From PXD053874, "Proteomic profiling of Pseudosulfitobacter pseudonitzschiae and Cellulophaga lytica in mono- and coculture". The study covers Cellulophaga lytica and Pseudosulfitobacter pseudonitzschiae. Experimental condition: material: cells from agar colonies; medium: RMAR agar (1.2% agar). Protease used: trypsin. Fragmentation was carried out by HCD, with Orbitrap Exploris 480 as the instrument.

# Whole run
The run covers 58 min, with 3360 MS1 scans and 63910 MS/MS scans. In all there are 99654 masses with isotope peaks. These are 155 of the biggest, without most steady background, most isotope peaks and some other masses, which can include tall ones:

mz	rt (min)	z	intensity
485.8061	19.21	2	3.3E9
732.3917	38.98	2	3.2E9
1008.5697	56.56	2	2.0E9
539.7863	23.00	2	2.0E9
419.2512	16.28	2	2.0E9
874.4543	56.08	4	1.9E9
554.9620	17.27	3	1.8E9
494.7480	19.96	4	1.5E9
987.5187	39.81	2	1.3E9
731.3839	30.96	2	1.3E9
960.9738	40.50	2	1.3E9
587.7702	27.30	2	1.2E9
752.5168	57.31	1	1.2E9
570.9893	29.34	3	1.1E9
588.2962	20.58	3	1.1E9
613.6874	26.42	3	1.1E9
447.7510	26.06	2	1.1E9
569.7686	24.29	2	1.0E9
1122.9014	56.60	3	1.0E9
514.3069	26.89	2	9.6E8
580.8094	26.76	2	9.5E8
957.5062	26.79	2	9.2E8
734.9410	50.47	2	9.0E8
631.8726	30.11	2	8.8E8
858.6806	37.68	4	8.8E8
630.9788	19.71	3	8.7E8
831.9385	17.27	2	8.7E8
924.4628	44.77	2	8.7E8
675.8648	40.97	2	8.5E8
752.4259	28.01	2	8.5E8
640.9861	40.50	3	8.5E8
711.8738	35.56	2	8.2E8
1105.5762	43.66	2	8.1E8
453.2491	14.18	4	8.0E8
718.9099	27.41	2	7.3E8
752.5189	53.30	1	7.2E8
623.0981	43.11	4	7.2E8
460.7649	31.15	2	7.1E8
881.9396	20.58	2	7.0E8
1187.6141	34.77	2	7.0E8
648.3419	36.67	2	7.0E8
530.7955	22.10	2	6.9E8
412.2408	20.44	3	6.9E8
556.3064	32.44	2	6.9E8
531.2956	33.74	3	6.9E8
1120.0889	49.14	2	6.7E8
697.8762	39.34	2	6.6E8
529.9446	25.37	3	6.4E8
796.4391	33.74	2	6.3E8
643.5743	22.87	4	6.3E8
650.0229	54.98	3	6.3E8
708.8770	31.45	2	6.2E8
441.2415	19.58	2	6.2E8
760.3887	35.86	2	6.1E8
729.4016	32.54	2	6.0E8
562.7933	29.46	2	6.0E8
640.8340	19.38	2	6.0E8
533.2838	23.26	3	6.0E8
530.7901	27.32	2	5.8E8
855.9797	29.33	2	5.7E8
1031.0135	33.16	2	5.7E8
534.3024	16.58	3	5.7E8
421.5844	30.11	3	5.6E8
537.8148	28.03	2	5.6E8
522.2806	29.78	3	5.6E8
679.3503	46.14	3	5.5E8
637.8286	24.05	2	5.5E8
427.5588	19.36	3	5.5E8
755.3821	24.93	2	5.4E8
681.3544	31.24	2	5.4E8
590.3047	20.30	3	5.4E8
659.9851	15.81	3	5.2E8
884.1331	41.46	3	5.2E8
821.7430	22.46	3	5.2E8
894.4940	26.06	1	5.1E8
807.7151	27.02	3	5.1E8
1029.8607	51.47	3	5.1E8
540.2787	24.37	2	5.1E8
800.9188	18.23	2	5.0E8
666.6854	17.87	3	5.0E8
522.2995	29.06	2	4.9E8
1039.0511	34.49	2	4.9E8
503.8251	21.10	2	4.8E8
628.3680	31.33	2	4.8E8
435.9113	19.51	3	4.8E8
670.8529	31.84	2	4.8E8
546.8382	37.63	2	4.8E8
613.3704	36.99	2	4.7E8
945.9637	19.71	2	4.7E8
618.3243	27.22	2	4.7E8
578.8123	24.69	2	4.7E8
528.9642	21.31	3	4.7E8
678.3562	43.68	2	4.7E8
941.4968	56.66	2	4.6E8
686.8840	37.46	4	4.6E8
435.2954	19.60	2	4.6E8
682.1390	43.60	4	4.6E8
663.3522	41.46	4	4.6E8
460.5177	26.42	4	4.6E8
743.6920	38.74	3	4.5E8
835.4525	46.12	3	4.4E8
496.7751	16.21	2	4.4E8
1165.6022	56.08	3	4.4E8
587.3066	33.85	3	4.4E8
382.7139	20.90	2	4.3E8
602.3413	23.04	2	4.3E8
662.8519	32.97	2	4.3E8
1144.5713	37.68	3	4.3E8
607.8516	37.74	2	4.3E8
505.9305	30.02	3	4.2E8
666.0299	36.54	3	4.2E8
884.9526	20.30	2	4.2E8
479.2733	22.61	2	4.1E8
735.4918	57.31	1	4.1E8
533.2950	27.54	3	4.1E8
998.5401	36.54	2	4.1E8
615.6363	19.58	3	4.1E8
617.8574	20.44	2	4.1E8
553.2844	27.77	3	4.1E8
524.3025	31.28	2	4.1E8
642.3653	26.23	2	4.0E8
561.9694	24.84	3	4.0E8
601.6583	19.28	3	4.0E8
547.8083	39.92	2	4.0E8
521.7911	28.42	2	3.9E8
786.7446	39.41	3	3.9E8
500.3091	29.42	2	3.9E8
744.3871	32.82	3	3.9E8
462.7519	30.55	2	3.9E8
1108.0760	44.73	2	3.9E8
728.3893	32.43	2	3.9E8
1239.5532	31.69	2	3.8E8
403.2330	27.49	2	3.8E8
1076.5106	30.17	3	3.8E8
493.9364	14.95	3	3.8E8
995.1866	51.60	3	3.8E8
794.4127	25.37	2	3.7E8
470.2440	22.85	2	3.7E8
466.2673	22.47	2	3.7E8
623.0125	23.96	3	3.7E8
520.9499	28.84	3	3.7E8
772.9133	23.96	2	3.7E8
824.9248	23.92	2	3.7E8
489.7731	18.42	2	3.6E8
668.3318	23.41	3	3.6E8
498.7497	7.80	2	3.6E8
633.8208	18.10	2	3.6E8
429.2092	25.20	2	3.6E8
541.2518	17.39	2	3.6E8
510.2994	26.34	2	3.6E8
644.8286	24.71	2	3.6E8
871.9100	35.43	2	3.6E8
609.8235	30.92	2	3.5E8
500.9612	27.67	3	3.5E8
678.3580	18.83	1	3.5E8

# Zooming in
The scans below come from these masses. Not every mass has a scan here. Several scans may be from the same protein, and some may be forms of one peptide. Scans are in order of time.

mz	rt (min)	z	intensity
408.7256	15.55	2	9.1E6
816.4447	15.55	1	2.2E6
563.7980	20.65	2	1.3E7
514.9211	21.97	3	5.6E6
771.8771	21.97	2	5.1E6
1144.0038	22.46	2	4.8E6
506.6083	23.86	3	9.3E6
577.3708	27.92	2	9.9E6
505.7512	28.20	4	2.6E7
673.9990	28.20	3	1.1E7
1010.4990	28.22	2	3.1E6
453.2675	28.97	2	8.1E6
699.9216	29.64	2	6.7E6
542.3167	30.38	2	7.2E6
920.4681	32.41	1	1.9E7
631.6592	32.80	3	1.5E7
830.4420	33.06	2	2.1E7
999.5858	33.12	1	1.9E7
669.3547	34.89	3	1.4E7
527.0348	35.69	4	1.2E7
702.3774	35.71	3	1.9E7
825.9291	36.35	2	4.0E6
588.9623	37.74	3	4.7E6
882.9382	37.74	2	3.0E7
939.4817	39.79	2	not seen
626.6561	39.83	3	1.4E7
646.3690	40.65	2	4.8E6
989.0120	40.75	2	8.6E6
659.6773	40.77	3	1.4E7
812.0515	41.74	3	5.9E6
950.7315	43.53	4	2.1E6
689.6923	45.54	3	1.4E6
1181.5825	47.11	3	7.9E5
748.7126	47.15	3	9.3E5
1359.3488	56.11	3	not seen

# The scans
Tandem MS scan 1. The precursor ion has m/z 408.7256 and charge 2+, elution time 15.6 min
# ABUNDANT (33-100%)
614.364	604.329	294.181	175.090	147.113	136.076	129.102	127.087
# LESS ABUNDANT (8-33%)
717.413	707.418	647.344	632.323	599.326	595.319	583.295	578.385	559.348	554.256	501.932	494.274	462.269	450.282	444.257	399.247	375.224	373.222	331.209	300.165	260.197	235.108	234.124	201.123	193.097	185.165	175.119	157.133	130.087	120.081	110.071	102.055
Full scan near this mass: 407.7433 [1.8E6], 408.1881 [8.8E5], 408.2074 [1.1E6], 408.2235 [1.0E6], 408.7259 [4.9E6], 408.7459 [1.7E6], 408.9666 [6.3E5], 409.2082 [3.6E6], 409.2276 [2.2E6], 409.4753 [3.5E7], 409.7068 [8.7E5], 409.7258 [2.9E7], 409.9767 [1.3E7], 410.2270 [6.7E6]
Possible sequences:
1) AMGLAPTR	99%
From: Quinol:cytochrome c oxidoreductase membrane protein (Celly_1859, F0RCI5)
Matched peaks: a2 = 175.09, y1 = 175.12, y3 = 373.22, y4 = 444.26, y6 = 614.36

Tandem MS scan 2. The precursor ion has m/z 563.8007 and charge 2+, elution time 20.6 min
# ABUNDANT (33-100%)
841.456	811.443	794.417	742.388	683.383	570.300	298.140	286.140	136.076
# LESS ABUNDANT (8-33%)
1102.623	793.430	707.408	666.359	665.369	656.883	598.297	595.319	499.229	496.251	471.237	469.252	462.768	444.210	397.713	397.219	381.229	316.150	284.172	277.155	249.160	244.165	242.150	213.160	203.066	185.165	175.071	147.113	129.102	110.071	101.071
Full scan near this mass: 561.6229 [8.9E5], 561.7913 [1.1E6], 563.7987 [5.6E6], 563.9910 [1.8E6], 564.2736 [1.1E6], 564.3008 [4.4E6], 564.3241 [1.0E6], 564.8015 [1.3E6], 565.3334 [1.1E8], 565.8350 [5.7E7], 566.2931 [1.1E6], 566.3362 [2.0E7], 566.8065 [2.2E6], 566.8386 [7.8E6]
Possible sequences:
1) GDIVFVDHPK	99%
From: UDP-3-O-(3-hydroxymyristoyl) glucosamine N-acyltransferase, non-repeat region (Celly_2965, F0RCQ0)
Matched peaks: imm(H) = 110.07, y1-H2O = 129.10, y1 = 147.11, y2 = 244.17, b3 = 286.14, y3 = 381.23, y4 = 496.25, internal FVDH = 499.23, y5 = 595.32, y6 = 742.39, y7 = 841.46

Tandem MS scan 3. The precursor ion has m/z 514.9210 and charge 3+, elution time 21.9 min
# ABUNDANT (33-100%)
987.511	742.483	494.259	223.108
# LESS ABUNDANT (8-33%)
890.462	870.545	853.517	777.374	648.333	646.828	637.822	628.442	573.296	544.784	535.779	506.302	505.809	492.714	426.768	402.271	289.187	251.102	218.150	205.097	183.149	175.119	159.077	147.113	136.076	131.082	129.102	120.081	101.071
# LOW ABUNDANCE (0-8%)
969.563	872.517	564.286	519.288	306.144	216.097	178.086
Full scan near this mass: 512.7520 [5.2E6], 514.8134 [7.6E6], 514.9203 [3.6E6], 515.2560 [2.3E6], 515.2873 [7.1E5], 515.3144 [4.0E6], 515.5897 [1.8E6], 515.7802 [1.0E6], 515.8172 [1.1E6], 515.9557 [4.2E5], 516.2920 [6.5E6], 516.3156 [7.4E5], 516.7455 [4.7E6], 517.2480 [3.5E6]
Possible sequences:
1) SYFGTPIEESREK	99%
From: UDP-3-O-(3-hydroxymyristoyl) glucosamine N-acyltransferase, non-repeat region (Celly_2965, F0RCQ0)
Matched peaks: imm(F) = 120.08, y1-H2O = 129.10, imm(Y) = 136.08, y1 = 147.11, internal FG = 205.10, a2 = 223.11, b2 = 251.10, internal FGT = 306.14, y8++ = 494.26, y4 = 519.29, y9-H2O++ = 535.78, y9++ = 544.78, y10-H2O++ = 564.29, y10++ = 573.30, y11-H2O++ = 637.82, y11++ = 646.83, y5 = 648.33, y6 = 777.37, y7 = 890.46, y8 = 987.51
Likely co-fragmented peptide: ASQNLILAAK (2+, m/z 514.81): b2 = 159.08, y2 = 218.15, y3 = 289.19, y4 = 402.27, y6 = 628.44, y7 = 742.48, y8 = 870.55

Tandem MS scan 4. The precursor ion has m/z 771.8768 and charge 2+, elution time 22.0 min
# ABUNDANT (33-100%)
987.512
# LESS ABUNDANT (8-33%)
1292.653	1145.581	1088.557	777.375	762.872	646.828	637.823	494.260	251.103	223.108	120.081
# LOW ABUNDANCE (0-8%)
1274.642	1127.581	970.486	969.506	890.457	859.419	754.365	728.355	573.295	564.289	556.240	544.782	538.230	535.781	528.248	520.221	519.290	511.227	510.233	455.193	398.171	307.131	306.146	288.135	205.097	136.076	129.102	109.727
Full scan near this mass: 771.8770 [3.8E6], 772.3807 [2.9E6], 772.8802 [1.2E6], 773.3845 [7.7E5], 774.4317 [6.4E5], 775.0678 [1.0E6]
Same neutral mass as scan 3, in a different charge state and at about the same time. Recurring here: that scan's y4, y6, y7, y8, y8++, y9++, y10++ and y11++.
Possible sequences:
1) SYFGTPIEESREK	99%
From: UDP-3-O-(3-hydroxymyristoyl) glucosamine N-acyltransferase, non-repeat region (Celly_2965, F0RCQ0)
Matched peaks: imm(F) = 120.08, y1-H2O = 129.10, imm(Y) = 136.08, internal FG = 205.10, a2 = 223.11, b2 = 251.10, internal FGT-H2O = 288.14, internal FGT = 306.15, b3 = 398.17, b4 = 455.19, y8++ = 494.26, y4 = 519.29, a5 = 528.25, y9-H2O++ = 535.78, b5-H2O = 538.23, y9++ = 544.78, b5 = 556.24, y10-H2O++ = 564.29, y10++ = 573.30, y11-H2O++ = 637.82, y11++ = 646.83, y12++ = 728.36, precursor-H2O++ = 762.87, y6 = 777.38, y7 = 890.46, y8-H2O = 969.51, y8-NH3 = 970.49, y8 = 987.51, y9 = 1088.56, y10-H2O = 1127.58, y10 = 1145.58, y11-H2O = 1274.64, y11 = 1292.65

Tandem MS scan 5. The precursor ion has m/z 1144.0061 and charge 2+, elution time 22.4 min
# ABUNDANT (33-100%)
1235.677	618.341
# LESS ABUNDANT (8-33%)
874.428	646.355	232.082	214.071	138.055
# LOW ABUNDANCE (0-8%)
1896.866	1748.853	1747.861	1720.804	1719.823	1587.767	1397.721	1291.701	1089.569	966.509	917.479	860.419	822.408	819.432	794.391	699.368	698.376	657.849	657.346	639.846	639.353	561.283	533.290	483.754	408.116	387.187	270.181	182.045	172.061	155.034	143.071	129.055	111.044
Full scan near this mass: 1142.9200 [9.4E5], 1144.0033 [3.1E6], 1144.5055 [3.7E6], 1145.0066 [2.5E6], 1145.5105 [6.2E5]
Possible sequences: none found

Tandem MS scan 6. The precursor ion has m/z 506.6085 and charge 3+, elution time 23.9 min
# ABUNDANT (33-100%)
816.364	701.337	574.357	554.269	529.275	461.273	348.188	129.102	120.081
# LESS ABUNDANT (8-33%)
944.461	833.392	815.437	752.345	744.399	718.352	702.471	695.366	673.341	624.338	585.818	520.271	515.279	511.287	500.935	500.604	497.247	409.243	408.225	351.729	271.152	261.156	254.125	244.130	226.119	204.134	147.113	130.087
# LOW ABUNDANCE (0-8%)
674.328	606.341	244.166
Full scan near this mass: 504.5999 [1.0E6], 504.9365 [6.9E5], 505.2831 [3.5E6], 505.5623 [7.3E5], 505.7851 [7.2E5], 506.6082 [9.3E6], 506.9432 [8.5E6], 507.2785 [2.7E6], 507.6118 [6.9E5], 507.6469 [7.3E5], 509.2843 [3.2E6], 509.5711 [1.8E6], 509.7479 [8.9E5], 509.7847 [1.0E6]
Possible sequences:
1) NRPEGFDKLLSGGK	99%
From: UDP-3-O-(3-hydroxymyristoyl) glucosamine N-acyltransferase, non-repeat region (Celly_2965, F0RCQ0)
Matched peaks: imm(F) = 120.08, y1-H2O = 129.10, y1-NH3 = 130.09, y1 = 147.11, y2 = 204.13, y3-NH3 = 244.13, b2-NH3 = 254.13, y3 = 261.16, b2 = 271.15, y4 = 348.19, y7++ = 351.73, y8++ = 409.24, y5 = 461.27, b4 = 497.25, precursor-H2O+++ = 500.60, precursor-NH3+++ = 500.94, y10++ = 511.29, b9-H2O++ = 520.27, b9++ = 529.28, b5 = 554.27, y6 = 574.36, b10++ = 585.82, y12++ = 624.34, a6 = 673.34, b6 = 701.34, b7 = 816.36, b8 = 944.46

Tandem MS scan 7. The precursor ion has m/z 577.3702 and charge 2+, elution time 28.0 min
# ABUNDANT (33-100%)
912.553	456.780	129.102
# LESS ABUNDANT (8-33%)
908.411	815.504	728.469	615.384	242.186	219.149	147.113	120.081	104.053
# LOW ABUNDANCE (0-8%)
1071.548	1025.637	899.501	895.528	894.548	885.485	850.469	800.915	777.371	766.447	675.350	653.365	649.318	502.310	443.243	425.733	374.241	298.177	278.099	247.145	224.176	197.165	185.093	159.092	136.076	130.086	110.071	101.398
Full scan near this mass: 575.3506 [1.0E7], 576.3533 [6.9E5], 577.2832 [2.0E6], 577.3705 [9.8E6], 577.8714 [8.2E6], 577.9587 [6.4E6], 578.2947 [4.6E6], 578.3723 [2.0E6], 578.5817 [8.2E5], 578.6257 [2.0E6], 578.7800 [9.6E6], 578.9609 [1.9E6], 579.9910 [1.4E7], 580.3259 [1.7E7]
Possible sequences:
1) KIPSILQNIK	99%
From: UDP-3-O-(3-hydroxymyristoyl) glucosamine N-acyltransferase, non-repeat region (Celly_2965, F0RCQ0)
Matched peaks: y1-H2O = 129.10, y1-NH3 = 130.09, y1 = 147.11, internal PS = 185.09, b2-H2O = 224.18, b2 = 242.19, internal IPS = 298.18, y3 = 374.24, y8++ = 456.78, y5 = 615.38, internal PSILQN = 653.37, y6 = 728.47, y7 = 815.50, b8 = 894.55, y8-NH3 = 895.53, y8 = 912.55, y9 = 1025.64

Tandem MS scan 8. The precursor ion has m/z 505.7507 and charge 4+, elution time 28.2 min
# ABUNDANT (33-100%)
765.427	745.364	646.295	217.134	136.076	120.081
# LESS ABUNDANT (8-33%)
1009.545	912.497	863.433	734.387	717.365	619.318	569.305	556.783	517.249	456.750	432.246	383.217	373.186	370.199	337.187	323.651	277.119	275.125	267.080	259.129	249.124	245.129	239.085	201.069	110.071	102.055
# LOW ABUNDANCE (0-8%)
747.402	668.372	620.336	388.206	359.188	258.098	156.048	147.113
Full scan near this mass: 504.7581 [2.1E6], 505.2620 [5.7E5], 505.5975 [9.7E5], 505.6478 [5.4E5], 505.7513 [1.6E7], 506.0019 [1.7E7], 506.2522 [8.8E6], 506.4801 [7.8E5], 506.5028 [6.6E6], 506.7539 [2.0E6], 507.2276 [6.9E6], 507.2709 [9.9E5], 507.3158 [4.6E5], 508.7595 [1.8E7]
Possible sequences:
1) HHIEEVYCPFPVHGLDK	90%
From: Quinol:cytochrome c oxidoreductase membrane protein (Celly_1859, F0RCI5)
Matched peaks: imm(E) = 102.06, imm(H) = 110.07, imm(F) = 120.08, imm(Y) = 136.08, y1 = 147.11, internal CP = 201.07, internal PF-CO = 217.13, internal YC-CO = 239.09, internal PF = 245.13, b6+++ = 249.12, b4++ = 259.13, internal YC = 267.08, b2 = 275.13, b5++ = 323.65, y9+++ = 337.19, b3-H2O = 370.20, b6++ = 373.19, y7++ = 383.22, b3 = 388.21, y4 = 432.25, y8++ = 456.75, b4 = 517.25, y10++ = 556.78, y5 = 569.31, internal PVHGLD = 619.32, b5 = 646.30, y6 = 668.37, a6 = 717.37, b6 = 745.36, y7 = 765.43, y8 = 912.50, y9 = 1009.55

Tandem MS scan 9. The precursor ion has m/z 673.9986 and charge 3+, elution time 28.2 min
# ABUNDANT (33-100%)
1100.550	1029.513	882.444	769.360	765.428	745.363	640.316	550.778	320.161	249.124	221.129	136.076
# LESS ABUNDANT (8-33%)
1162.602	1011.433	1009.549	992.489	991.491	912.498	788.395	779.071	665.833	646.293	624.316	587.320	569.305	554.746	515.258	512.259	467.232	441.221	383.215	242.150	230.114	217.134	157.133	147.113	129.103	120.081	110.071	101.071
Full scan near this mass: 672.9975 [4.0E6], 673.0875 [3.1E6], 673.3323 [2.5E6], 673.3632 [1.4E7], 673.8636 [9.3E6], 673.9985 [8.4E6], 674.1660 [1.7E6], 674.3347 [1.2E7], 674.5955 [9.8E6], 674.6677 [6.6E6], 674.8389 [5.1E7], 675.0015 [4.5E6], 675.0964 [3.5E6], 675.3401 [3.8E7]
The same neutral mass as scan 8, at another charge and at about the same time. Recurring here: scan 8's b5, b6, y1, y5, y7, y7++, y8 and y9.
Possible sequences:
1) HHIEEVYCPFPVHGLDK	90%
From: Quinol:cytochrome c oxidoreductase membrane protein (Celly_1859, F0RCI5)
Matched peaks: imm(H) = 110.07, imm(F) = 120.08, y1-H2O = 129.10, imm(Y) = 136.08, y1 = 147.11, y7++ = 383.22, b9++ = 554.75, y5 = 569.31, b5 = 646.29, b6 = 745.36, y7 = 765.43, y8 = 912.50, y9 = 1009.55, b8 = 1011.43

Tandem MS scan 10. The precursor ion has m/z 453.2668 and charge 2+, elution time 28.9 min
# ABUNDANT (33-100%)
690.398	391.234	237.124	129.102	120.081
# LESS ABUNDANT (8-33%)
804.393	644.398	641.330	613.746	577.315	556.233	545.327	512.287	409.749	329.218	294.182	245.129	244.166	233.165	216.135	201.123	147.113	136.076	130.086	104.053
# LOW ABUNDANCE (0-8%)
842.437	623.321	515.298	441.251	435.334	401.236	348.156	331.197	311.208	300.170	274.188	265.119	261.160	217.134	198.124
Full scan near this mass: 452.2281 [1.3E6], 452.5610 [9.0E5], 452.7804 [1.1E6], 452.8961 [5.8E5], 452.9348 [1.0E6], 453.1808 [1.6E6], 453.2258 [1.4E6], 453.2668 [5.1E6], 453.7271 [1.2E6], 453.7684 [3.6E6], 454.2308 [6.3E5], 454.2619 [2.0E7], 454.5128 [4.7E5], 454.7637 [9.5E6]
Possible sequences:
1) SKLWPFK	99%
From: Quinol:cytochrome c oxidoreductase membrane protein (Celly_1859, F0RCI5)
Matched peaks: imm(F) = 120.08, y1-H2O = 129.10, y1-NH3 = 130.09, y1 = 147.11, b2-H2O = 198.12, b2 = 216.14, internal PF-CO = 217.13, internal PF = 245.13, y2 = 294.18, internal LW = 300.17, b3-H2O = 311.21, b3 = 329.22, y3 = 391.23, y6-NH3++ = 401.24, y6++ = 409.75, b4 = 515.30, y4 = 577.32, y5 = 690.40

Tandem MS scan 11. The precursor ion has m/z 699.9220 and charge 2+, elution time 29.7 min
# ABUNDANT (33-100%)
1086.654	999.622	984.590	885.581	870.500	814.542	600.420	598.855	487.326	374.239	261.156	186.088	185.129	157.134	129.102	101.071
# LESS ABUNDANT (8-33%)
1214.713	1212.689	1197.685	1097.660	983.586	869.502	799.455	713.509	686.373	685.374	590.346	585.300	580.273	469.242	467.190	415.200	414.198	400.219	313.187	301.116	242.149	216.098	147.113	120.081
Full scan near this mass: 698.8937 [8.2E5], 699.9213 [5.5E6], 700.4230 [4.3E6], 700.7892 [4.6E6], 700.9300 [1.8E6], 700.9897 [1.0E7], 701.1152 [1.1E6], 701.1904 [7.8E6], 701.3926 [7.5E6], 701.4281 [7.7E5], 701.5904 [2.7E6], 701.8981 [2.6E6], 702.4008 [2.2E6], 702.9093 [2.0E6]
Possible sequences:
1) ALQSNATIILINK	99%
From: UDP-3-O-(3-hydroxymyristoyl) glucosamine N-acyltransferase, non-repeat region (Celly_2965, F0RCQ0)
Matched peaks: imm(Q) = 101.07, y1-H2O = 129.10, y1 = 147.11, a2 = 157.13, b2 = 185.13, internal NA = 186.09, internal QS = 216.10, internal LQ = 242.15, y2 = 261.16, b3 = 313.19, y3 = 374.24, b4 = 400.22, y4 = 487.33, b6 = 585.30, y11-H2O++ = 598.86, y7 = 814.54, y8 = 885.58, y9 = 999.62, y10 = 1086.65, y11-NH3 = 1197.69, y11 = 1214.71

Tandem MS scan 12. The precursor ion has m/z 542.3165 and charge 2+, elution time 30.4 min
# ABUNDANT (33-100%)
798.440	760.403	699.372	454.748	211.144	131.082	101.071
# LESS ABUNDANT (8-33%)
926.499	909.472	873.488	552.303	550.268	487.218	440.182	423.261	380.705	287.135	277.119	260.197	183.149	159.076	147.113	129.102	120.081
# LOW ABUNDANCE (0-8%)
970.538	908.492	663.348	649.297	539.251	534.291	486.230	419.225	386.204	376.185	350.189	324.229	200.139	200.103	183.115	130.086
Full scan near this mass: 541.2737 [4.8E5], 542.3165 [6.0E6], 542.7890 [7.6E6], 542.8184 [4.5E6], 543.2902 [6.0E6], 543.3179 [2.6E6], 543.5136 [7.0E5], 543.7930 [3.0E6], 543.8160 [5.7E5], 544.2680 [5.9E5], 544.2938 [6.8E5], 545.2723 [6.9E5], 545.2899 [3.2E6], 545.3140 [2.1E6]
Possible sequences:
1) LPIPIMGSQK	99%
From: Zn-dependent alcohol dehydrogenase, class III (Celly_0080, F0RFH3)
Matched peaks: imm(Q) = 101.07, y1-H2O = 129.10, y1-NH3 = 130.09, y1 = 147.11, a2 = 183.15, b2 = 211.14, b3 = 324.23, y7++ = 380.71, y4 = 419.23, y5 = 550.27, y6 = 663.35, y7 = 760.40, y8 = 873.49, y9 = 970.54
Likely co-fragmented peptide: SAQVFEYLK (2+, m/z 542.79): b2 = 159.08, y2 = 260.20, b3 = 287.14, b4 = 386.20, y3 = 423.26, y4 = 552.30, y5 = 699.37, y6 = 798.44, y7 = 926.50

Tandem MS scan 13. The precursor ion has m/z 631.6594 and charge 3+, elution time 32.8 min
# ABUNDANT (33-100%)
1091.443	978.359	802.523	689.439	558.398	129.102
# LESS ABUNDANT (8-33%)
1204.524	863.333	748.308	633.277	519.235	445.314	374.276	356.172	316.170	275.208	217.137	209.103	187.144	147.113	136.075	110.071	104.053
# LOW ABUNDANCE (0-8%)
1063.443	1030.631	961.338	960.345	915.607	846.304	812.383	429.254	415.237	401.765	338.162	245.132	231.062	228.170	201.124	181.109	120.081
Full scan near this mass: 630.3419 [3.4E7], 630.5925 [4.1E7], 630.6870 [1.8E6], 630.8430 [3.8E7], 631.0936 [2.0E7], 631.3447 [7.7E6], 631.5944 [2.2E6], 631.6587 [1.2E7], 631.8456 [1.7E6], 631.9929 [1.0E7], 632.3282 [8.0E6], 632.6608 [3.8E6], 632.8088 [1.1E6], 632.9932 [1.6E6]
Possible sequences:
1) HAFYNDDDILMLAVKK	99%
From: Quinol:cytochrome c oxidoreductase membrane protein (Celly_1859, F0RCI5)
Matched peaks: imm(M) = 104.05, imm(H) = 110.07, imm(F) = 120.08, y1-H2O = 129.10, imm(Y) = 136.08, y1 = 147.11, a2 = 181.11, b2 = 209.10, internal LM-CO = 217.14, internal VK = 228.17, internal DD = 231.06, internal LM = 245.13, y2 = 275.21, internal MLA = 316.17, b3-H2O = 338.16, b3 = 356.17, y3 = 374.28, y7++ = 401.77, internal MLAV = 415.24, internal LMLA = 429.25, y4 = 445.31, b4 = 519.24, y5 = 558.40, b5 = 633.28, y6 = 689.44, b6 = 748.31, y7 = 802.52, b7-NH3 = 846.30, b7 = 863.33, y8 = 915.61, b8-H2O = 960.35, b8-NH3 = 961.34, b8 = 978.36, y9 = 1030.63, a9 = 1063.44, b9 = 1091.44, b10 = 1204.52

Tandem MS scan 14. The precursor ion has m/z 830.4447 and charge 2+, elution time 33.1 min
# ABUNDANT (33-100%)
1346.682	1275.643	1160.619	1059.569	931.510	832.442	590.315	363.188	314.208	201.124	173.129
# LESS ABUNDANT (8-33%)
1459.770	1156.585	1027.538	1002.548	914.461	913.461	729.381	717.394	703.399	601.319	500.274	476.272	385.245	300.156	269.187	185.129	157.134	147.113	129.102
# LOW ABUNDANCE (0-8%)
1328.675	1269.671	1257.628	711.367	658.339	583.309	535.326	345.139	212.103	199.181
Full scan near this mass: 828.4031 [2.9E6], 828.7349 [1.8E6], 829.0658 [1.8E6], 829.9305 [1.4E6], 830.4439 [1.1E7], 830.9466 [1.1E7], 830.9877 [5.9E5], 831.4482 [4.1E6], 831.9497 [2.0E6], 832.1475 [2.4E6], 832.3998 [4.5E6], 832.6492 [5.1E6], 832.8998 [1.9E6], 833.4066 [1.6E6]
Possible sequences:
1) SLLADTGAVEINISEK	99%
From: Quinol:cytochrome c oxidoreductase membrane protein (Celly_1859, F0RCI5)
Matched peaks: y1-H2O = 129.10, y1 = 147.11, internal LA-CO = 157.13, a2 = 173.13, internal LA = 185.13, b2 = 201.12, internal LAD = 300.16, b3 = 314.21, internal ADTG = 345.14, y3 = 363.19, b4 = 385.25, y4 = 476.27, b5 = 500.27, b6-H2O = 583.31, y5 = 590.32, b6 = 601.32, b7 = 658.34, y6 = 703.40, b8-H2O = 711.37, b8 = 729.38, y7 = 832.44, y8 = 931.51, y9 = 1002.55, y10 = 1059.57, y11 = 1160.62, y12-H2O = 1257.63, y12 = 1275.64, y13-H2O = 1328.68, y13 = 1346.68, y14 = 1459.77

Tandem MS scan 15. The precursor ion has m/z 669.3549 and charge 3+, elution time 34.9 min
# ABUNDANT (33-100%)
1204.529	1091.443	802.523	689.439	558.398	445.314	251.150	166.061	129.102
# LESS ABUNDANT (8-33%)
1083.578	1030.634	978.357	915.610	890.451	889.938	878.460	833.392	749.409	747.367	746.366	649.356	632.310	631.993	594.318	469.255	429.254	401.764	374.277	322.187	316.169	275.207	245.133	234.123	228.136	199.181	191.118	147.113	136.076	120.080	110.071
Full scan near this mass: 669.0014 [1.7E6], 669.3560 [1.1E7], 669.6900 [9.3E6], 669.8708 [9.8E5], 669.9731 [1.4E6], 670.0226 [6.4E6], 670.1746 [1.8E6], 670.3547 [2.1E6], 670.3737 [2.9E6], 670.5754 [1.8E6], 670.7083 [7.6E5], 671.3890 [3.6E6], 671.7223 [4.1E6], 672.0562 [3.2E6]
Compared with scan 13, the neutral mass is about 113.09 Da heavier. Recurring here: that scan's y3, y4, y5, y6, y7, y7++, y8 and y9. Moved by the same mass: scan 13's b2 to 322.19 (b3 here), b3 to 469.26 (b4 here), b5 to 746.37 (b6 here), b8 to 1091.44 (b9 here), b9 to 1204.53 (b10 here).
Possible sequences:
1) IHAFYNDDDILMLAVKK	99%
From: Quinol:cytochrome c oxidoreductase membrane protein (Celly_1859, F0RCI5)
Matched peaks: imm(H) = 110.07, imm(F) = 120.08, y1-H2O = 129.10, imm(Y) = 136.08, y1 = 147.11, internal LM = 245.13, b2 = 251.15, y2 = 275.21, internal MLA = 316.17, b3 = 322.19, y3 = 374.28, y7++ = 401.76, internal LMLA = 429.25, y4 = 445.31, b4 = 469.26, y5 = 558.40, y6 = 689.44, b6 = 746.37, y7 = 802.52, y15++ = 878.46, y8 = 915.61, y9 = 1030.63, b9 = 1091.44, b10 = 1204.53

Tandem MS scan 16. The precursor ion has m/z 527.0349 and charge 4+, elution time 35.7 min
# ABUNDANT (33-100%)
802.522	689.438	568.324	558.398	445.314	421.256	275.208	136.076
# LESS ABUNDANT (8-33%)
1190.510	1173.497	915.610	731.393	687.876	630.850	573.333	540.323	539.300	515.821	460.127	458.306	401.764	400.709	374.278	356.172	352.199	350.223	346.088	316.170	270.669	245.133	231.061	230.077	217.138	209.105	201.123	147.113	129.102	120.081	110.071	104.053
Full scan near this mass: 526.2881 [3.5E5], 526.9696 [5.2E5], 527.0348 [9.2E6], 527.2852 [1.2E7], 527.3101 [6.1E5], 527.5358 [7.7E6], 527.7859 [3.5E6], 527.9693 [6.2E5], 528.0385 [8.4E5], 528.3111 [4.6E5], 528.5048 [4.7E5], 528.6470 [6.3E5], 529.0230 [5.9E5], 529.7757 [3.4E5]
Relative to scan 15, the neutral mass is about 99.07 Da heavier. Shared peaks include that scan's y2, y3, y4, y5, y6, y7, y7++ and y8. Moved by the same mass: scan 15's b2 to 350.22 (b3 here), b3 to 421.26 (b4 here), b4 to 568.32 (b5 here), b9 to 1190.51 (b10 here).
Possible sequences:
1) VIHAFYNDDDILMLAVKK	99%
From: Quinol:cytochrome c oxidoreductase membrane protein (Celly_1859, F0RCI5)
Matched peaks: imm(M) = 104.05, imm(H) = 110.07, imm(F) = 120.08, y1-H2O = 129.10, imm(Y) = 136.08, y1 = 147.11, internal HA = 209.11, internal LM-CO = 217.14, internal ND = 230.08, internal DD = 231.06, internal LM = 245.13, y2 = 275.21, internal MLA = 316.17, internal DDD = 346.09, b3 = 350.22, internal HAF = 356.17, y3 = 374.28, y7++ = 401.76, b4 = 421.26, y4 = 445.31, y8++ = 458.31, y9++ = 515.82, y5 = 558.40, b5 = 568.32, y10++ = 573.33, y11++ = 630.85, y12++ = 687.88, y6 = 689.44, b6 = 731.39, y7 = 802.52, y8 = 915.61, b10-NH3 = 1173.50, b10 = 1190.51

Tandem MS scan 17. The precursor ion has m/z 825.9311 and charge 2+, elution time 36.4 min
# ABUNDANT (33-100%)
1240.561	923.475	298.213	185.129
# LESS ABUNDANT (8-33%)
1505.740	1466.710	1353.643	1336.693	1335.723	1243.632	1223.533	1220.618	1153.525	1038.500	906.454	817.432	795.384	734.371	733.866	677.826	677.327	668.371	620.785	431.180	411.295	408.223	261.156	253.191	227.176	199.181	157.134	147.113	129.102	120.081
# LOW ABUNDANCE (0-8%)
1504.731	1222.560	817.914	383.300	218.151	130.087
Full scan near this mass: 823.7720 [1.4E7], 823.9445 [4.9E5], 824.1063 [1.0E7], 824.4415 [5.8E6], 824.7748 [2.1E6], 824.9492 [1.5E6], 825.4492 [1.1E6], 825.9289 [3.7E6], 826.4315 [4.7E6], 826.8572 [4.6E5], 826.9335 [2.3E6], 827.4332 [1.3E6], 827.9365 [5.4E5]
Possible sequences:
1) ALLISDDPFRDFNK	99%
From: UDP-3-O-(3-hydroxymyristoyl) glucosamine N-acyltransferase, non-repeat region (Celly_2965, F0RCQ0)
Matched peaks: imm(F) = 120.08, y1-H2O = 129.10, y1-NH3 = 130.09, y1 = 147.11, a2 = 157.13, b2 = 185.13, internal LL-CO = 199.18, internal LL = 227.18, y2 = 261.16, b3 = 298.21, a4 = 383.30, y3 = 408.22, b4 = 411.30, internal ISDD = 431.18, y10++ = 620.79, y11++ = 677.33, y11++ iso1 = 677.83, y12++ = 733.87, y12++ iso1 = 734.37, y7-NH3 = 906.45, y7 = 923.48, y8 = 1038.50, y9 = 1153.53, y10-H2O = 1222.56, y10-NH3 = 1223.53, y10 = 1240.56, b11 = 1243.63, y11 = 1353.64, b13 = 1504.73, b13 iso1 = 1505.74

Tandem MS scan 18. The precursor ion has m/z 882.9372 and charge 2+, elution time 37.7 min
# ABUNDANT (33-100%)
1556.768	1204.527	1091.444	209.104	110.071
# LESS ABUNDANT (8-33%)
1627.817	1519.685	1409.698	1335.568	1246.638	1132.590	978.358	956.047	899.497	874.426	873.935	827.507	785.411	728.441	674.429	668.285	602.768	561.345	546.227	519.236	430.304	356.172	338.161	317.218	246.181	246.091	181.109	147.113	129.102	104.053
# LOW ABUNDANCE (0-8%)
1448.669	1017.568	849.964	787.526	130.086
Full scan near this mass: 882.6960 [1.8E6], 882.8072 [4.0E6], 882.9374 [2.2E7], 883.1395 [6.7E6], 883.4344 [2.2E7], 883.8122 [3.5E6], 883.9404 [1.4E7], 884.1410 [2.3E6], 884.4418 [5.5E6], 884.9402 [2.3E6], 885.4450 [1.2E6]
Compared with scan 13, the neutral mass is about 128.10 Da lighter. The peaks in common include that scan's b2, b3, b4, b8, b9, b10 and y1. Shifted by that mass: that scan's y3 to 246.18 (y2 here), y4 to 317.22 (y3 here), y5 to 430.30 (y4 here), y6 to 561.35 (y5 here), y7 to 674.43 (y6 here).
Possible sequences:
1) HAFYNDDDILMLAVK	99%
From: Quinol:cytochrome c oxidoreductase membrane protein (Celly_1859, F0RCI5)
Matched peaks: imm(M) = 104.05, imm(H) = 110.07, y1-H2O = 129.10, y1-NH3 = 130.09, y1 = 147.11, a2 = 181.11, b2 = 209.10, y2 = 246.18, y3 = 317.22, b3-H2O = 338.16, b3 = 356.17, y4 = 430.30, b4 = 519.24, b9++ = 546.23, y5 = 561.35, b10++ = 602.77, b11++ = 668.29, y6 = 674.43, precursor-H2O++ = 873.94, precursor-NH3++ = 874.43, b8 = 978.36, y9 = 1017.57, b9 = 1091.44, y10 = 1132.59, b10 = 1204.53, y11 = 1246.64, b11 = 1335.57, y12 = 1409.70, b13 = 1519.69, y13 = 1556.77, y14 = 1627.82

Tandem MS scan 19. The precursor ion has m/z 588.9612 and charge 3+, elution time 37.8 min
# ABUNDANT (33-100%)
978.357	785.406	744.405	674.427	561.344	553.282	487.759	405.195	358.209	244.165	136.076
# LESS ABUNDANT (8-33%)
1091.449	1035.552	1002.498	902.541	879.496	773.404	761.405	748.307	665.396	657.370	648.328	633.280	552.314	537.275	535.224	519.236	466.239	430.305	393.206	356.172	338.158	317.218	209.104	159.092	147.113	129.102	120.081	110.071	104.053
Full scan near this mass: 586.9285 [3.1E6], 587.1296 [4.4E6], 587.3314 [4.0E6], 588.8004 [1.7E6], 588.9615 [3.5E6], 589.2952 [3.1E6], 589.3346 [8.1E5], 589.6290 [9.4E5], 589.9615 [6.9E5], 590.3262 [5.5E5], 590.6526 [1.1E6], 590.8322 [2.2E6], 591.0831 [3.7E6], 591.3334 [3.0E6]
Same neutral mass as scan 18, in a different charge state and at about the same time. Recurring here: that scan's b4, b8, b9, y1, y3, y4, y5 and y6.
Possible sequences:
1) HAFYNDDDILMLAVK	99%
From: Quinol:cytochrome c oxidoreductase membrane protein (Celly_1859, F0RCI5)
Matched peaks: imm(M) = 104.05, imm(H) = 110.07, imm(F) = 120.08, y1-H2O = 129.10, imm(Y) = 136.08, y1 = 147.11, b2 = 209.10, y3 = 317.22, b3-H2O = 338.16, b3 = 356.17, y4 = 430.31, b4 = 519.24, y5 = 561.34, b5 = 633.28, y6 = 674.43, b6 = 748.31, y8 = 902.54, b8 = 978.36, b9 = 1091.45

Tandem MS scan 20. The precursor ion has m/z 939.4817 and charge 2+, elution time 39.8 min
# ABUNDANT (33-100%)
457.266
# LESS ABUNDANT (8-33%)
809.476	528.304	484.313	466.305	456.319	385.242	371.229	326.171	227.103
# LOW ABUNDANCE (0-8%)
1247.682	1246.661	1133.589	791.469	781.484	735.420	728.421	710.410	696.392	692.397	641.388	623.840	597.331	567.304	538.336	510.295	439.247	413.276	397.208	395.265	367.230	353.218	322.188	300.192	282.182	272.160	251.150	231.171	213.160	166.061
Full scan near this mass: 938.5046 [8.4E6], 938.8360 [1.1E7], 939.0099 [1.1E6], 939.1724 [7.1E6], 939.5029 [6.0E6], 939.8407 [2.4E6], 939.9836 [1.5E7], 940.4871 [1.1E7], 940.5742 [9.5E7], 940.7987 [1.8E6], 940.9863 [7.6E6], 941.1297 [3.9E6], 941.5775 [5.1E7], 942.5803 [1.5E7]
Possible sequences: none found

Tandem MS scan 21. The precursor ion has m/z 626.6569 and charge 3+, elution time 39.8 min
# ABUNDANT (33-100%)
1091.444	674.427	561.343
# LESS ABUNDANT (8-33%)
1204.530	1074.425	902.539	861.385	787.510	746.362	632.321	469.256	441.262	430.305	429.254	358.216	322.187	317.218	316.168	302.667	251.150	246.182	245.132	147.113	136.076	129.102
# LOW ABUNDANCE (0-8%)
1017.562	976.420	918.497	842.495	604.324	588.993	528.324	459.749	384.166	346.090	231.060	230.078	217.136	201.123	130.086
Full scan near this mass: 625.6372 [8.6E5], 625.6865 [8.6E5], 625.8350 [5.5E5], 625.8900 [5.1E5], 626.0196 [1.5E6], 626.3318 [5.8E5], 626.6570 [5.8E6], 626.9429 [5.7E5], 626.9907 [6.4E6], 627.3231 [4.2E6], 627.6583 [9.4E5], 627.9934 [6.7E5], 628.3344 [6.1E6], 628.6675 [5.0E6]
Compared with scan 19, this peptide measures about 113.09 Da heavier. The peaks in common include scan 19's y1, y3, y4, y5, y6 and y8. Moved by the same mass: scan 19's b2 to 322.19 (b3 here), b3 to 469.26 (b4 here), b4 to 632.32 (b5 here), b5 to 746.36 (b6 here), b6 to 861.39 (b7 here).
Possible sequences:
1) IHAFYNDDDILMLAVK	99%
From: Quinol:cytochrome c oxidoreductase membrane protein (Celly_1859, F0RCI5)
Matched peaks: y1-H2O = 129.10, y1-NH3 = 130.09, imm(Y) = 136.08, y1 = 147.11, internal LM-CO = 217.14, internal ND = 230.08, internal DD = 231.06, internal LM = 245.13, y2 = 246.18, b2 = 251.15, internal MLA = 316.17, y3 = 317.22, b3 = 322.19, internal DDD = 346.09, internal ILM = 358.22, internal LMLA = 429.25, y4 = 430.31, a4 = 441.26, b4 = 469.26, y5 = 561.34, a5 = 604.32, b5 = 632.32, y6 = 674.43, b6 = 746.36, y7 = 787.51, b7 = 861.39, y8 = 902.54, b8 = 976.42, y9 = 1017.56, b9-NH3 = 1074.43, b9 = 1091.44, b10 = 1204.53

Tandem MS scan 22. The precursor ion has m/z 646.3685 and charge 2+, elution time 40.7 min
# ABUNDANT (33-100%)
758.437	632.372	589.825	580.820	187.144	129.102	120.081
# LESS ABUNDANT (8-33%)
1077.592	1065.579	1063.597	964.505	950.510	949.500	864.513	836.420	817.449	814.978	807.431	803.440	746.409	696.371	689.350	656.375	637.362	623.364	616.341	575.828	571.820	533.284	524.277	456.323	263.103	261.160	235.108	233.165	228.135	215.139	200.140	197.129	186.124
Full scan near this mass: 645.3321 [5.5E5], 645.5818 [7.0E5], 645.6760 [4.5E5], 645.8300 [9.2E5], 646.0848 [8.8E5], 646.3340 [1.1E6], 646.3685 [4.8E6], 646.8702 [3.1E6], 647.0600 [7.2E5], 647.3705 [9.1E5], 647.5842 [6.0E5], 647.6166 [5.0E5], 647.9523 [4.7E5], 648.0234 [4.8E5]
Possible sequences: no confident match

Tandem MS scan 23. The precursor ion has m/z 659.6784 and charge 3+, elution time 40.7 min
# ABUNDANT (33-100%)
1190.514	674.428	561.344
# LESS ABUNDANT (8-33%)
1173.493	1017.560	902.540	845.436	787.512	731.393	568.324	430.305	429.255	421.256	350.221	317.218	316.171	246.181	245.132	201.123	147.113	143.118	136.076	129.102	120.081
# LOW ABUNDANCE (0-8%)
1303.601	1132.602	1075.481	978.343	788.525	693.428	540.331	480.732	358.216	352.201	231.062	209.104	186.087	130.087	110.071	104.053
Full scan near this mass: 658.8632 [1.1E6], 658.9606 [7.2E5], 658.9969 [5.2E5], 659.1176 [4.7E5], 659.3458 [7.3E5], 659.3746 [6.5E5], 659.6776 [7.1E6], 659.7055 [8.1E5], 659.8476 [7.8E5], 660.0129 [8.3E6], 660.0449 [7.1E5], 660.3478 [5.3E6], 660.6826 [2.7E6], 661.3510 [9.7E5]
Compared with scan 21, the neutral mass is about 99.06 Da heavier. The peaks in common include that scan's y2, y3, y4, y5, y6, y7, y8 and y9. Moved by the same mass: that scan's b2 to 350.22 (b3 here), b3 to 421.26 (b4 here), b4 to 568.32 (b5 here), b5 to 731.39 (b6 here), b6 to 845.44 (b7 here).
Possible sequences:
1) VIHAFYNDDDILMLAVK	99%
From: Quinol:cytochrome c oxidoreductase membrane protein (Celly_1859, F0RCI5)
Matched peaks: imm(M) = 104.05, imm(H) = 110.07, imm(F) = 120.08, y1-H2O = 129.10, y1-NH3 = 130.09, imm(Y) = 136.08, y1 = 147.11, internal HA = 209.10, internal DD = 231.06, internal LM = 245.13, y2 = 246.18, internal MLA = 316.17, y3 = 317.22, b3 = 350.22, internal ILM = 358.22, b4 = 421.26, internal LMLA = 429.26, y4 = 430.31, b8++ = 480.73, a5 = 540.33, y5 = 561.34, b5 = 568.32, y6 = 674.43, b6 = 731.39, y7 = 787.51, b7 = 845.44, y8 = 902.54, y9 = 1017.56, b9 = 1075.48, y10 = 1132.60, b10-NH3 = 1173.49, b10 = 1190.51, b11 = 1303.60

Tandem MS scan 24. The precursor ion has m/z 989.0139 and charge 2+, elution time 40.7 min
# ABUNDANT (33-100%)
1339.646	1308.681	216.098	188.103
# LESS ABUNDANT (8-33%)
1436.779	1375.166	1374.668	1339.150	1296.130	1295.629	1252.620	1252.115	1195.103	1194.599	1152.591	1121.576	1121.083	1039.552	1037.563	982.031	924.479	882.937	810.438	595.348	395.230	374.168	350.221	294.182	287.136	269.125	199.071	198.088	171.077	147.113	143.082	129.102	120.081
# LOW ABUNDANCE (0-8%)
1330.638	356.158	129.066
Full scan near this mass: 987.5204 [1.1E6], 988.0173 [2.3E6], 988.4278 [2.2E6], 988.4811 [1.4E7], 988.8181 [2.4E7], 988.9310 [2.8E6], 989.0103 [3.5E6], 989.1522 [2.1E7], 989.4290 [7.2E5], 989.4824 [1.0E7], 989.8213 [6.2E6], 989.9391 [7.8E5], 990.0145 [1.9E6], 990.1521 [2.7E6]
Possible sequences:
1) VIHAFYNDDDILMLAVK	60%
2) another sequence or form	40%
From: Quinol:cytochrome c oxidoreductase membrane protein (Celly_1859, F0RCI5), if the peptide is right
Matched peaks: imm(F) = 120.08, y1-H2O = 129.10, y1 = 147.11, b3 = 350.22, y15++ = 882.94

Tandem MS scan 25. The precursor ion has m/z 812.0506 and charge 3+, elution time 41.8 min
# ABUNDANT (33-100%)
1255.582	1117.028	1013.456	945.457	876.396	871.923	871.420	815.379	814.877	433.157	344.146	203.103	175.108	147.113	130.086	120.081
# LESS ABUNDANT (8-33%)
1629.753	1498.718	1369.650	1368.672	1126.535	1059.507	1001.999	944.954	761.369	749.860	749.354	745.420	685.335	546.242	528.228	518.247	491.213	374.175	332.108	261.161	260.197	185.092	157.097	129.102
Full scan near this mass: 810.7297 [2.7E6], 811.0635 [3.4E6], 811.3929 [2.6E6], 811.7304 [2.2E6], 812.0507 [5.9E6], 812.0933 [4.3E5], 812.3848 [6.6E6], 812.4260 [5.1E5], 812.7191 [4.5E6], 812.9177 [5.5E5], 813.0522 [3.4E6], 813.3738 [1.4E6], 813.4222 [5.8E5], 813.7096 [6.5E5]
Possible sequences:
1) TTDDLFLMEIEIHDNEEELK	99%
From: Quinol:cytochrome c oxidoreductase membrane protein (Celly_1859, F0RCI5)
Matched peaks: imm(F) = 120.08, y1-H2O = 129.10, y1-NH3 = 130.09, y1 = 147.11, a2 = 175.11, b2-H2O = 185.09, b2 = 203.10, y2 = 260.20, internal LF = 261.16, internal TDD = 332.11, internal DDL = 344.15, internal LME = 374.18, b4 = 433.16, internal DDLF = 491.21, a5 = 518.25, b5-H2O = 528.23, b5 = 546.24, y12++ = 749.35, y12++ iso1 = 749.86, y6 = 761.37, y13++ = 814.88, y14++ = 871.42, y7 = 876.40, y15++ = 944.95, y8 = 1013.46, y9 = 1126.54, y10 = 1255.58, y11 = 1368.67

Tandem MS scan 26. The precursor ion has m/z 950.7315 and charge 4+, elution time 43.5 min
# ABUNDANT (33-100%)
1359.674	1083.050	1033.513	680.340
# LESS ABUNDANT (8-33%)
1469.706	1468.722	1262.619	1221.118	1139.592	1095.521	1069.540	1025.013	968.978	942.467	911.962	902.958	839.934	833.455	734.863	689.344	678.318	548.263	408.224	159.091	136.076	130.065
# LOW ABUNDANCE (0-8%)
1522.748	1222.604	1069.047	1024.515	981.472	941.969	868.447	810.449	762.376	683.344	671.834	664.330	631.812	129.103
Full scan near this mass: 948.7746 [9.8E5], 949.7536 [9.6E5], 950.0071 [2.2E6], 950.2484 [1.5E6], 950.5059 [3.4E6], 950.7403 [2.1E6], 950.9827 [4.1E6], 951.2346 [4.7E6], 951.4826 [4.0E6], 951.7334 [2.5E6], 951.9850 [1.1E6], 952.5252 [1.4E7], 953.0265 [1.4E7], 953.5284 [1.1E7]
Possible sequences:
1) TREETNLHNPYLPIGSWGVLYPPNSMPNTIFNK	90%
From: Zn-dependent alcohol dehydrogenase, class III (Celly_0080, F0RFH3)
Matched peaks: y1-H2O = 129.10, imm(Y) = 136.08, imm(W) = 159.09, y3 = 408.22, b9++ = 548.26, y11++ = 631.81, y12-NH3++ = 671.83, b11++ = 678.32, y12++ = 680.34, b18+++ = 689.34, b12++ = 734.86, y7 = 833.46, b14++ = 839.93, b15++ = 868.45, b16-H2O++ = 902.96, b16++ = 911.96, b8 = 981.47, b18-H2O++ = 1024.52, b18-H2O++ iso1 = 1025.01, b18++ = 1033.51, b19++ = 1083.05, b9 = 1095.52, b20++ = 1139.59, b21++ = 1221.12, y11 = 1262.62, y12 = 1359.67, b12 = 1468.72, y13 = 1522.75

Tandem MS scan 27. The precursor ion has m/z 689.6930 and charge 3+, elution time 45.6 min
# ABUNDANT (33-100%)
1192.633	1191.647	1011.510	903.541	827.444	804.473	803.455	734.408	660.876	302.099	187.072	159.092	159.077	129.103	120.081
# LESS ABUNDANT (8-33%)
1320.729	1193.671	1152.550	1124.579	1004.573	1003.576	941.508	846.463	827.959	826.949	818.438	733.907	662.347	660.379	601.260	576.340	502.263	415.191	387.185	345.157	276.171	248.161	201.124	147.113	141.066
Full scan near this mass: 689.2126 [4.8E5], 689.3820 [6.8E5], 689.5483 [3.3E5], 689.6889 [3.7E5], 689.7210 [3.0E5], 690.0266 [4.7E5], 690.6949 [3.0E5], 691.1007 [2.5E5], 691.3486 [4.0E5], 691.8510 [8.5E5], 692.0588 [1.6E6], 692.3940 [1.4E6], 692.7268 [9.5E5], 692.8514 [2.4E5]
Possible sequences:
1) ADDLWFKGMSLLNNTITK	99%
From: Zn-dependent alcohol dehydrogenase, class III (Celly_0080, F0RFH3)
Matched peaks: imm(F) = 120.08, y1-H2O = 129.10, y1 = 147.11, a2 = 159.08, imm(W) = 159.09, b2 = 187.07, internal SL = 201.12, y2 = 248.16, internal FK = 276.17, b3 = 302.10, y5 = 576.34, b5 = 601.26, y12++ = 660.38, y12++ iso1 = 660.88, y13++ = 733.91, y13++ iso1 = 734.41, y7 = 803.46, y14-NH3++ = 818.44, y14++ = 826.95, y9 = 1003.58, y9 iso1 = 1004.57, y11 = 1191.65

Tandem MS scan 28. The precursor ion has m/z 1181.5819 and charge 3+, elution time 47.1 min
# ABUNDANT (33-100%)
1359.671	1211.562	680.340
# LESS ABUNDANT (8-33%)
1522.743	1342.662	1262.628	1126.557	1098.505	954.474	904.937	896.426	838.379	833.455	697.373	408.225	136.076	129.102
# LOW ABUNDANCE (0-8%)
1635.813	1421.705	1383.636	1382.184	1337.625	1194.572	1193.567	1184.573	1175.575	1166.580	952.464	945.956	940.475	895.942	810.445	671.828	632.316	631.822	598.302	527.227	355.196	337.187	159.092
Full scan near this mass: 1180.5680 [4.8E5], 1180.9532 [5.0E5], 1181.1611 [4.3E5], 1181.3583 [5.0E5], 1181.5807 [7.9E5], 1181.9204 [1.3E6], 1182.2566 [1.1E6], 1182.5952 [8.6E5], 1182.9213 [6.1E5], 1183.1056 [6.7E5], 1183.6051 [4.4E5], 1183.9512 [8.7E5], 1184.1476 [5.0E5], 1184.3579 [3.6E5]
Compared with scan 26, the neutral mass is about 257.17 Da lighter. Shared peaks include scan 26's y3, y7, y11, y11++, y12, y12++ and y13. Shifted by that mass, divided by the ion's charge: scan 26's b12 to 1211.56 (b10 here), b18++ to 904.94 (b16++ here), b19++ to 954.47 (b17++ here).
Possible sequences:
1) EETNLHNPYLPIGSWGVLYPPNSMPNTIFNK	90%
From: Zn-dependent alcohol dehydrogenase, class III (Celly_0080, F0RFH3)
Matched peaks: y1-H2O = 129.10, imm(Y) = 136.08, imm(W) = 159.09, internal PIGS = 355.20, y3 = 408.23, internal PPNSM = 527.23, internal PIGSWG = 598.30, y11++ = 631.82, y12-NH3++ = 671.83, y12++ = 680.34, y7 = 833.46, b7 = 838.38, b16-H2O++ = 895.94, b16-NH3++ = 896.43, b16++ = 904.94, b17-NH3++ = 945.96, b17++ = 954.47, b9 = 1098.51, y21++ = 1166.58, precursor-H2O+++ = 1175.58, b10-H2O = 1193.57, b10-H2O iso1 = 1194.57, b10 = 1211.56, y11 = 1262.63, y12-NH3 = 1342.66, y12 = 1359.67, b12 = 1421.71, y13 = 1522.74, y14 = 1635.81

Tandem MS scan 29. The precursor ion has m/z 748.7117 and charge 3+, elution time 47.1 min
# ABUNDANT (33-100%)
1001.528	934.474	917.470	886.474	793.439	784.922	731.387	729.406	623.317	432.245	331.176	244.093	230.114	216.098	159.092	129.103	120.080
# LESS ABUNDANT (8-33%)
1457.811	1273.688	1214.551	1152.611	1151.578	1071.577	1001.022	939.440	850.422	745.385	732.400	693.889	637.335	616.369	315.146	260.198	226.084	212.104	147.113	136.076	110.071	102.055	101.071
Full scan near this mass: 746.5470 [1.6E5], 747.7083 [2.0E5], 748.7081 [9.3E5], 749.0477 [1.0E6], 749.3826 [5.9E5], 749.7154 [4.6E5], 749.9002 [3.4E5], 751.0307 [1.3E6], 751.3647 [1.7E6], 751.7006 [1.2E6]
Possible sequences:
1) NETQWQALSDHFDLVSILK	90%
From: Zn-dependent alcohol dehydrogenase, class III (Celly_0080, F0RFH3)
Matched peaks: imm(Q) = 101.07, imm(E) = 102.06, imm(H) = 110.07, imm(F) = 120.08, y1-H2O = 129.10, y1 = 147.11, imm(W) = 159.09, internal TQ-H2O = 212.10, a2 = 216.10, b2-H2O = 226.08, internal TQ = 230.11, b2 = 244.09, y2 = 260.20, internal QW = 315.15, y11++ = 637.34, y12++ = 693.89, y13++ = 729.41, y14-NH3++ = 784.92, y14++ = 793.44, y15++ = 886.47, y17++ = 1001.02, y17++ iso1 = 1001.53, y11 = 1273.69, y13 = 1457.81

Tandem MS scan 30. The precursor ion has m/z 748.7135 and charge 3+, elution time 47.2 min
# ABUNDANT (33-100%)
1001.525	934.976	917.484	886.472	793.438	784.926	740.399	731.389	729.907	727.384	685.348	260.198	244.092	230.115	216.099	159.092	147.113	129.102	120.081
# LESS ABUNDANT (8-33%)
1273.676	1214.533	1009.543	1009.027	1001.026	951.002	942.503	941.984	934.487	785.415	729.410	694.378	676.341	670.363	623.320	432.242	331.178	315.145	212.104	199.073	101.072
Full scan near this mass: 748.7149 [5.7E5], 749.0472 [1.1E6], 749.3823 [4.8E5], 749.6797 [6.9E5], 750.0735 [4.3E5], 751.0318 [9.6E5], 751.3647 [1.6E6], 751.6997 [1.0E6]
Same precursor as scan 29 and at about the same time. The peaks in common include that scan's b2, y1, y2, y11, y13++, y14++, y15++ and y17++.
Possible sequences:
1) NETQWQALSDHFDLVSILK	90%
From: Zn-dependent alcohol dehydrogenase, class III (Celly_0080, F0RFH3)
Matched peaks: imm(Q) = 101.07, imm(F) = 120.08, y1-H2O = 129.10, y1 = 147.11, imm(W) = 159.09, internal TQ-H2O = 212.10, a2 = 216.10, internal TQ = 230.12, b2 = 244.09, y2 = 260.20, internal QW = 315.15, y13++ = 729.41, y13++ iso1 = 729.91, y14-NH3++ = 784.93, y14++ = 793.44, y15++ = 886.47, y16-NH3++ = 941.98, y17++ = 1001.03, y17++ iso1 = 1001.53, y11 = 1273.68

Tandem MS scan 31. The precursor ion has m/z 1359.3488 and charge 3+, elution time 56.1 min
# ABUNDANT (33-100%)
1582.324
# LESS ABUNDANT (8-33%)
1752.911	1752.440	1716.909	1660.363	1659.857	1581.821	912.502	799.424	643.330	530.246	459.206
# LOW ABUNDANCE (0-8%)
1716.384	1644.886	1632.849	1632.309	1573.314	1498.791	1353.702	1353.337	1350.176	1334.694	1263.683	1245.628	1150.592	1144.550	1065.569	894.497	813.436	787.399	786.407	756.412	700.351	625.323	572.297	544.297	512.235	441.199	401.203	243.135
Possible sequences:
1) TTDDLFLMEIEIHDNEEELKSLLADTGAVEINISEK isolated at M+1	55%
2) another sequence or form	45%
From: Quinol:cytochrome c oxidoreductase membrane protein (Celly_1859, F0RCI5), if the peptide is right
Matched peaks: y5-H2O = 572.30, y17++ = 894.50, precursor-NH3+++ = 1353.34, y16 = 1659.86

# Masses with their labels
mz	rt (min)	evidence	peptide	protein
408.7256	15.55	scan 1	AMGLAPTR	Quinol:cytochrome c oxidoreductase membrane protein (F0RCI5)
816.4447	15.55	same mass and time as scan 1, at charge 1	AMGLAPTR	Quinol:cytochrome c oxidoreductase membrane protein (F0RCI5)
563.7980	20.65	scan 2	GDIVFVDHPK	UDP-3-O-(3-hydroxymyristoyl) glucosamine N-acyltransferase, non-repeat region (F0RCQ0)
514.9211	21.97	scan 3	SYFGTPIEESREK	UDP-3-O-(3-hydroxymyristoyl) glucosamine N-acyltransferase, non-repeat region (F0RCQ0)
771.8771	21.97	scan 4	SYFGTPIEESREK	UDP-3-O-(3-hydroxymyristoyl) glucosamine N-acyltransferase, non-repeat region (F0RCQ0)
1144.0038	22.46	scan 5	unassigned	-
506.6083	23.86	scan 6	NRPEGFDKLLSGGK	UDP-3-O-(3-hydroxymyristoyl) glucosamine N-acyltransferase, non-repeat region (F0RCQ0)
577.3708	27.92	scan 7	KIPSILQNIK	UDP-3-O-(3-hydroxymyristoyl) glucosamine N-acyltransferase, non-repeat region (F0RCQ0)
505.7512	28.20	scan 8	HHIEEVYCPFPVHGLDK	Quinol:cytochrome c oxidoreductase membrane protein (F0RCI5)
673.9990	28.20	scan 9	HHIEEVYCPFPVHGLDK	Quinol:cytochrome c oxidoreductase membrane protein (F0RCI5)
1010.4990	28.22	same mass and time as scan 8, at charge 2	HHIEEVYCPFPVHGLDK	Quinol:cytochrome c oxidoreductase membrane protein (F0RCI5)
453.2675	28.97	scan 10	SKLWPFK	Quinol:cytochrome c oxidoreductase membrane protein (F0RCI5)
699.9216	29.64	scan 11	ALQSNATIILINK	UDP-3-O-(3-hydroxymyristoyl) glucosamine N-acyltransferase, non-repeat region (F0RCQ0)
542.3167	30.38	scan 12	LPIPIMGSQK	Zn-dependent alcohol dehydrogenase, class III (F0RFH3)
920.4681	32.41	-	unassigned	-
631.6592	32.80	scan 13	HAFYNDDDILMLAVKK	Quinol:cytochrome c oxidoreductase membrane protein (F0RCI5)
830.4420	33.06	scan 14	SLLADTGAVEINISEK	Quinol:cytochrome c oxidoreductase membrane protein (F0RCI5)
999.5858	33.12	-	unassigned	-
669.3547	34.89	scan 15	IHAFYNDDDILMLAVKK	Quinol:cytochrome c oxidoreductase membrane protein (F0RCI5)
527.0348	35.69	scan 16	VIHAFYNDDDILMLAVKK	Quinol:cytochrome c oxidoreductase membrane protein (F0RCI5)
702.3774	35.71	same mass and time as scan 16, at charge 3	VIHAFYNDDDILMLAVKK	Quinol:cytochrome c oxidoreductase membrane protein (F0RCI5)
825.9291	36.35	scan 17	ALLISDDPFRDFNK	UDP-3-O-(3-hydroxymyristoyl) glucosamine N-acyltransferase, non-repeat region (F0RCQ0)
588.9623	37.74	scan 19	HAFYNDDDILMLAVK	Quinol:cytochrome c oxidoreductase membrane protein (F0RCI5)
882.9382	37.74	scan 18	HAFYNDDDILMLAVK	Quinol:cytochrome c oxidoreductase membrane protein (F0RCI5)
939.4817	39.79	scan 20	unassigned	-
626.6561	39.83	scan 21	IHAFYNDDDILMLAVK	Quinol:cytochrome c oxidoreductase membrane protein (F0RCI5)
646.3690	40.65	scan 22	unassigned	-
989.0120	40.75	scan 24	VIHAFYNDDDILMLAVK (uncertain)	Quinol:cytochrome c oxidoreductase membrane protein (F0RCI5), if the peptide is right
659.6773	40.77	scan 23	VIHAFYNDDDILMLAVK	Quinol:cytochrome c oxidoreductase membrane protein (F0RCI5)
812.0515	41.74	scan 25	TTDDLFLMEIEIHDNEEELK	Quinol:cytochrome c oxidoreductase membrane protein (F0RCI5)
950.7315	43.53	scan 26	TREETNLHNPYLPIGSWGVLYPPNSMPNTIFNK	Zn-dependent alcohol dehydrogenase, class III (F0RFH3)
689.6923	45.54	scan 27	ADDLWFKGMSLLNNTITK	Zn-dependent alcohol dehydrogenase, class III (F0RFH3)
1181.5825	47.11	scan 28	EETNLHNPYLPIGSWGVLYPPNSMPNTIFNK	Zn-dependent alcohol dehydrogenase, class III (F0RFH3)
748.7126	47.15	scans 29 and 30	NETQWQALSDHFDLVSILK	Zn-dependent alcohol dehydrogenase, class III (F0RFH3)
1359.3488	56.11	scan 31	TTDDLFLMEIEIHDNEEELKSLLADTGAVEINISEK isolated at M+1 (uncertain)	Quinol:cytochrome c oxidoreductase membrane protein (F0RCI5), if the peptide is right

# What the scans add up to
- Scans 1, 8, 9, 10, 13, 14, 15, 16, 18, 19, 21, 23 and 25: 11 peptides of Quinol:cytochrome c oxidoreductase membrane protein (Celly_1859, F0RCI5). These scans cover residues 5-22, 28-52, 123-129 and 138-173 of its 173 residues. Scans 24 and 31 may belong here too.
- Scans 2, 3, 4, 6, 7, 11 and 17: 6 peptides of UDP-3-O-(3-hydroxymyristoyl) glucosamine N-acyltransferase, non-repeat region (Celly_2965, F0RCQ0). These scans cover residues 40-49, 54-66, 75-88, 166-179, 279-291 and 300-309 of its 311 residues.
- Scans 12, 26, 27, 28, 29 and 30: 5 peptides of Zn-dependent alcohol dehydrogenase, class III (Celly_0080, F0RFH3). These scans cover residues 167-199, 209-226, 234-243 and 256-274 of its 278 residues.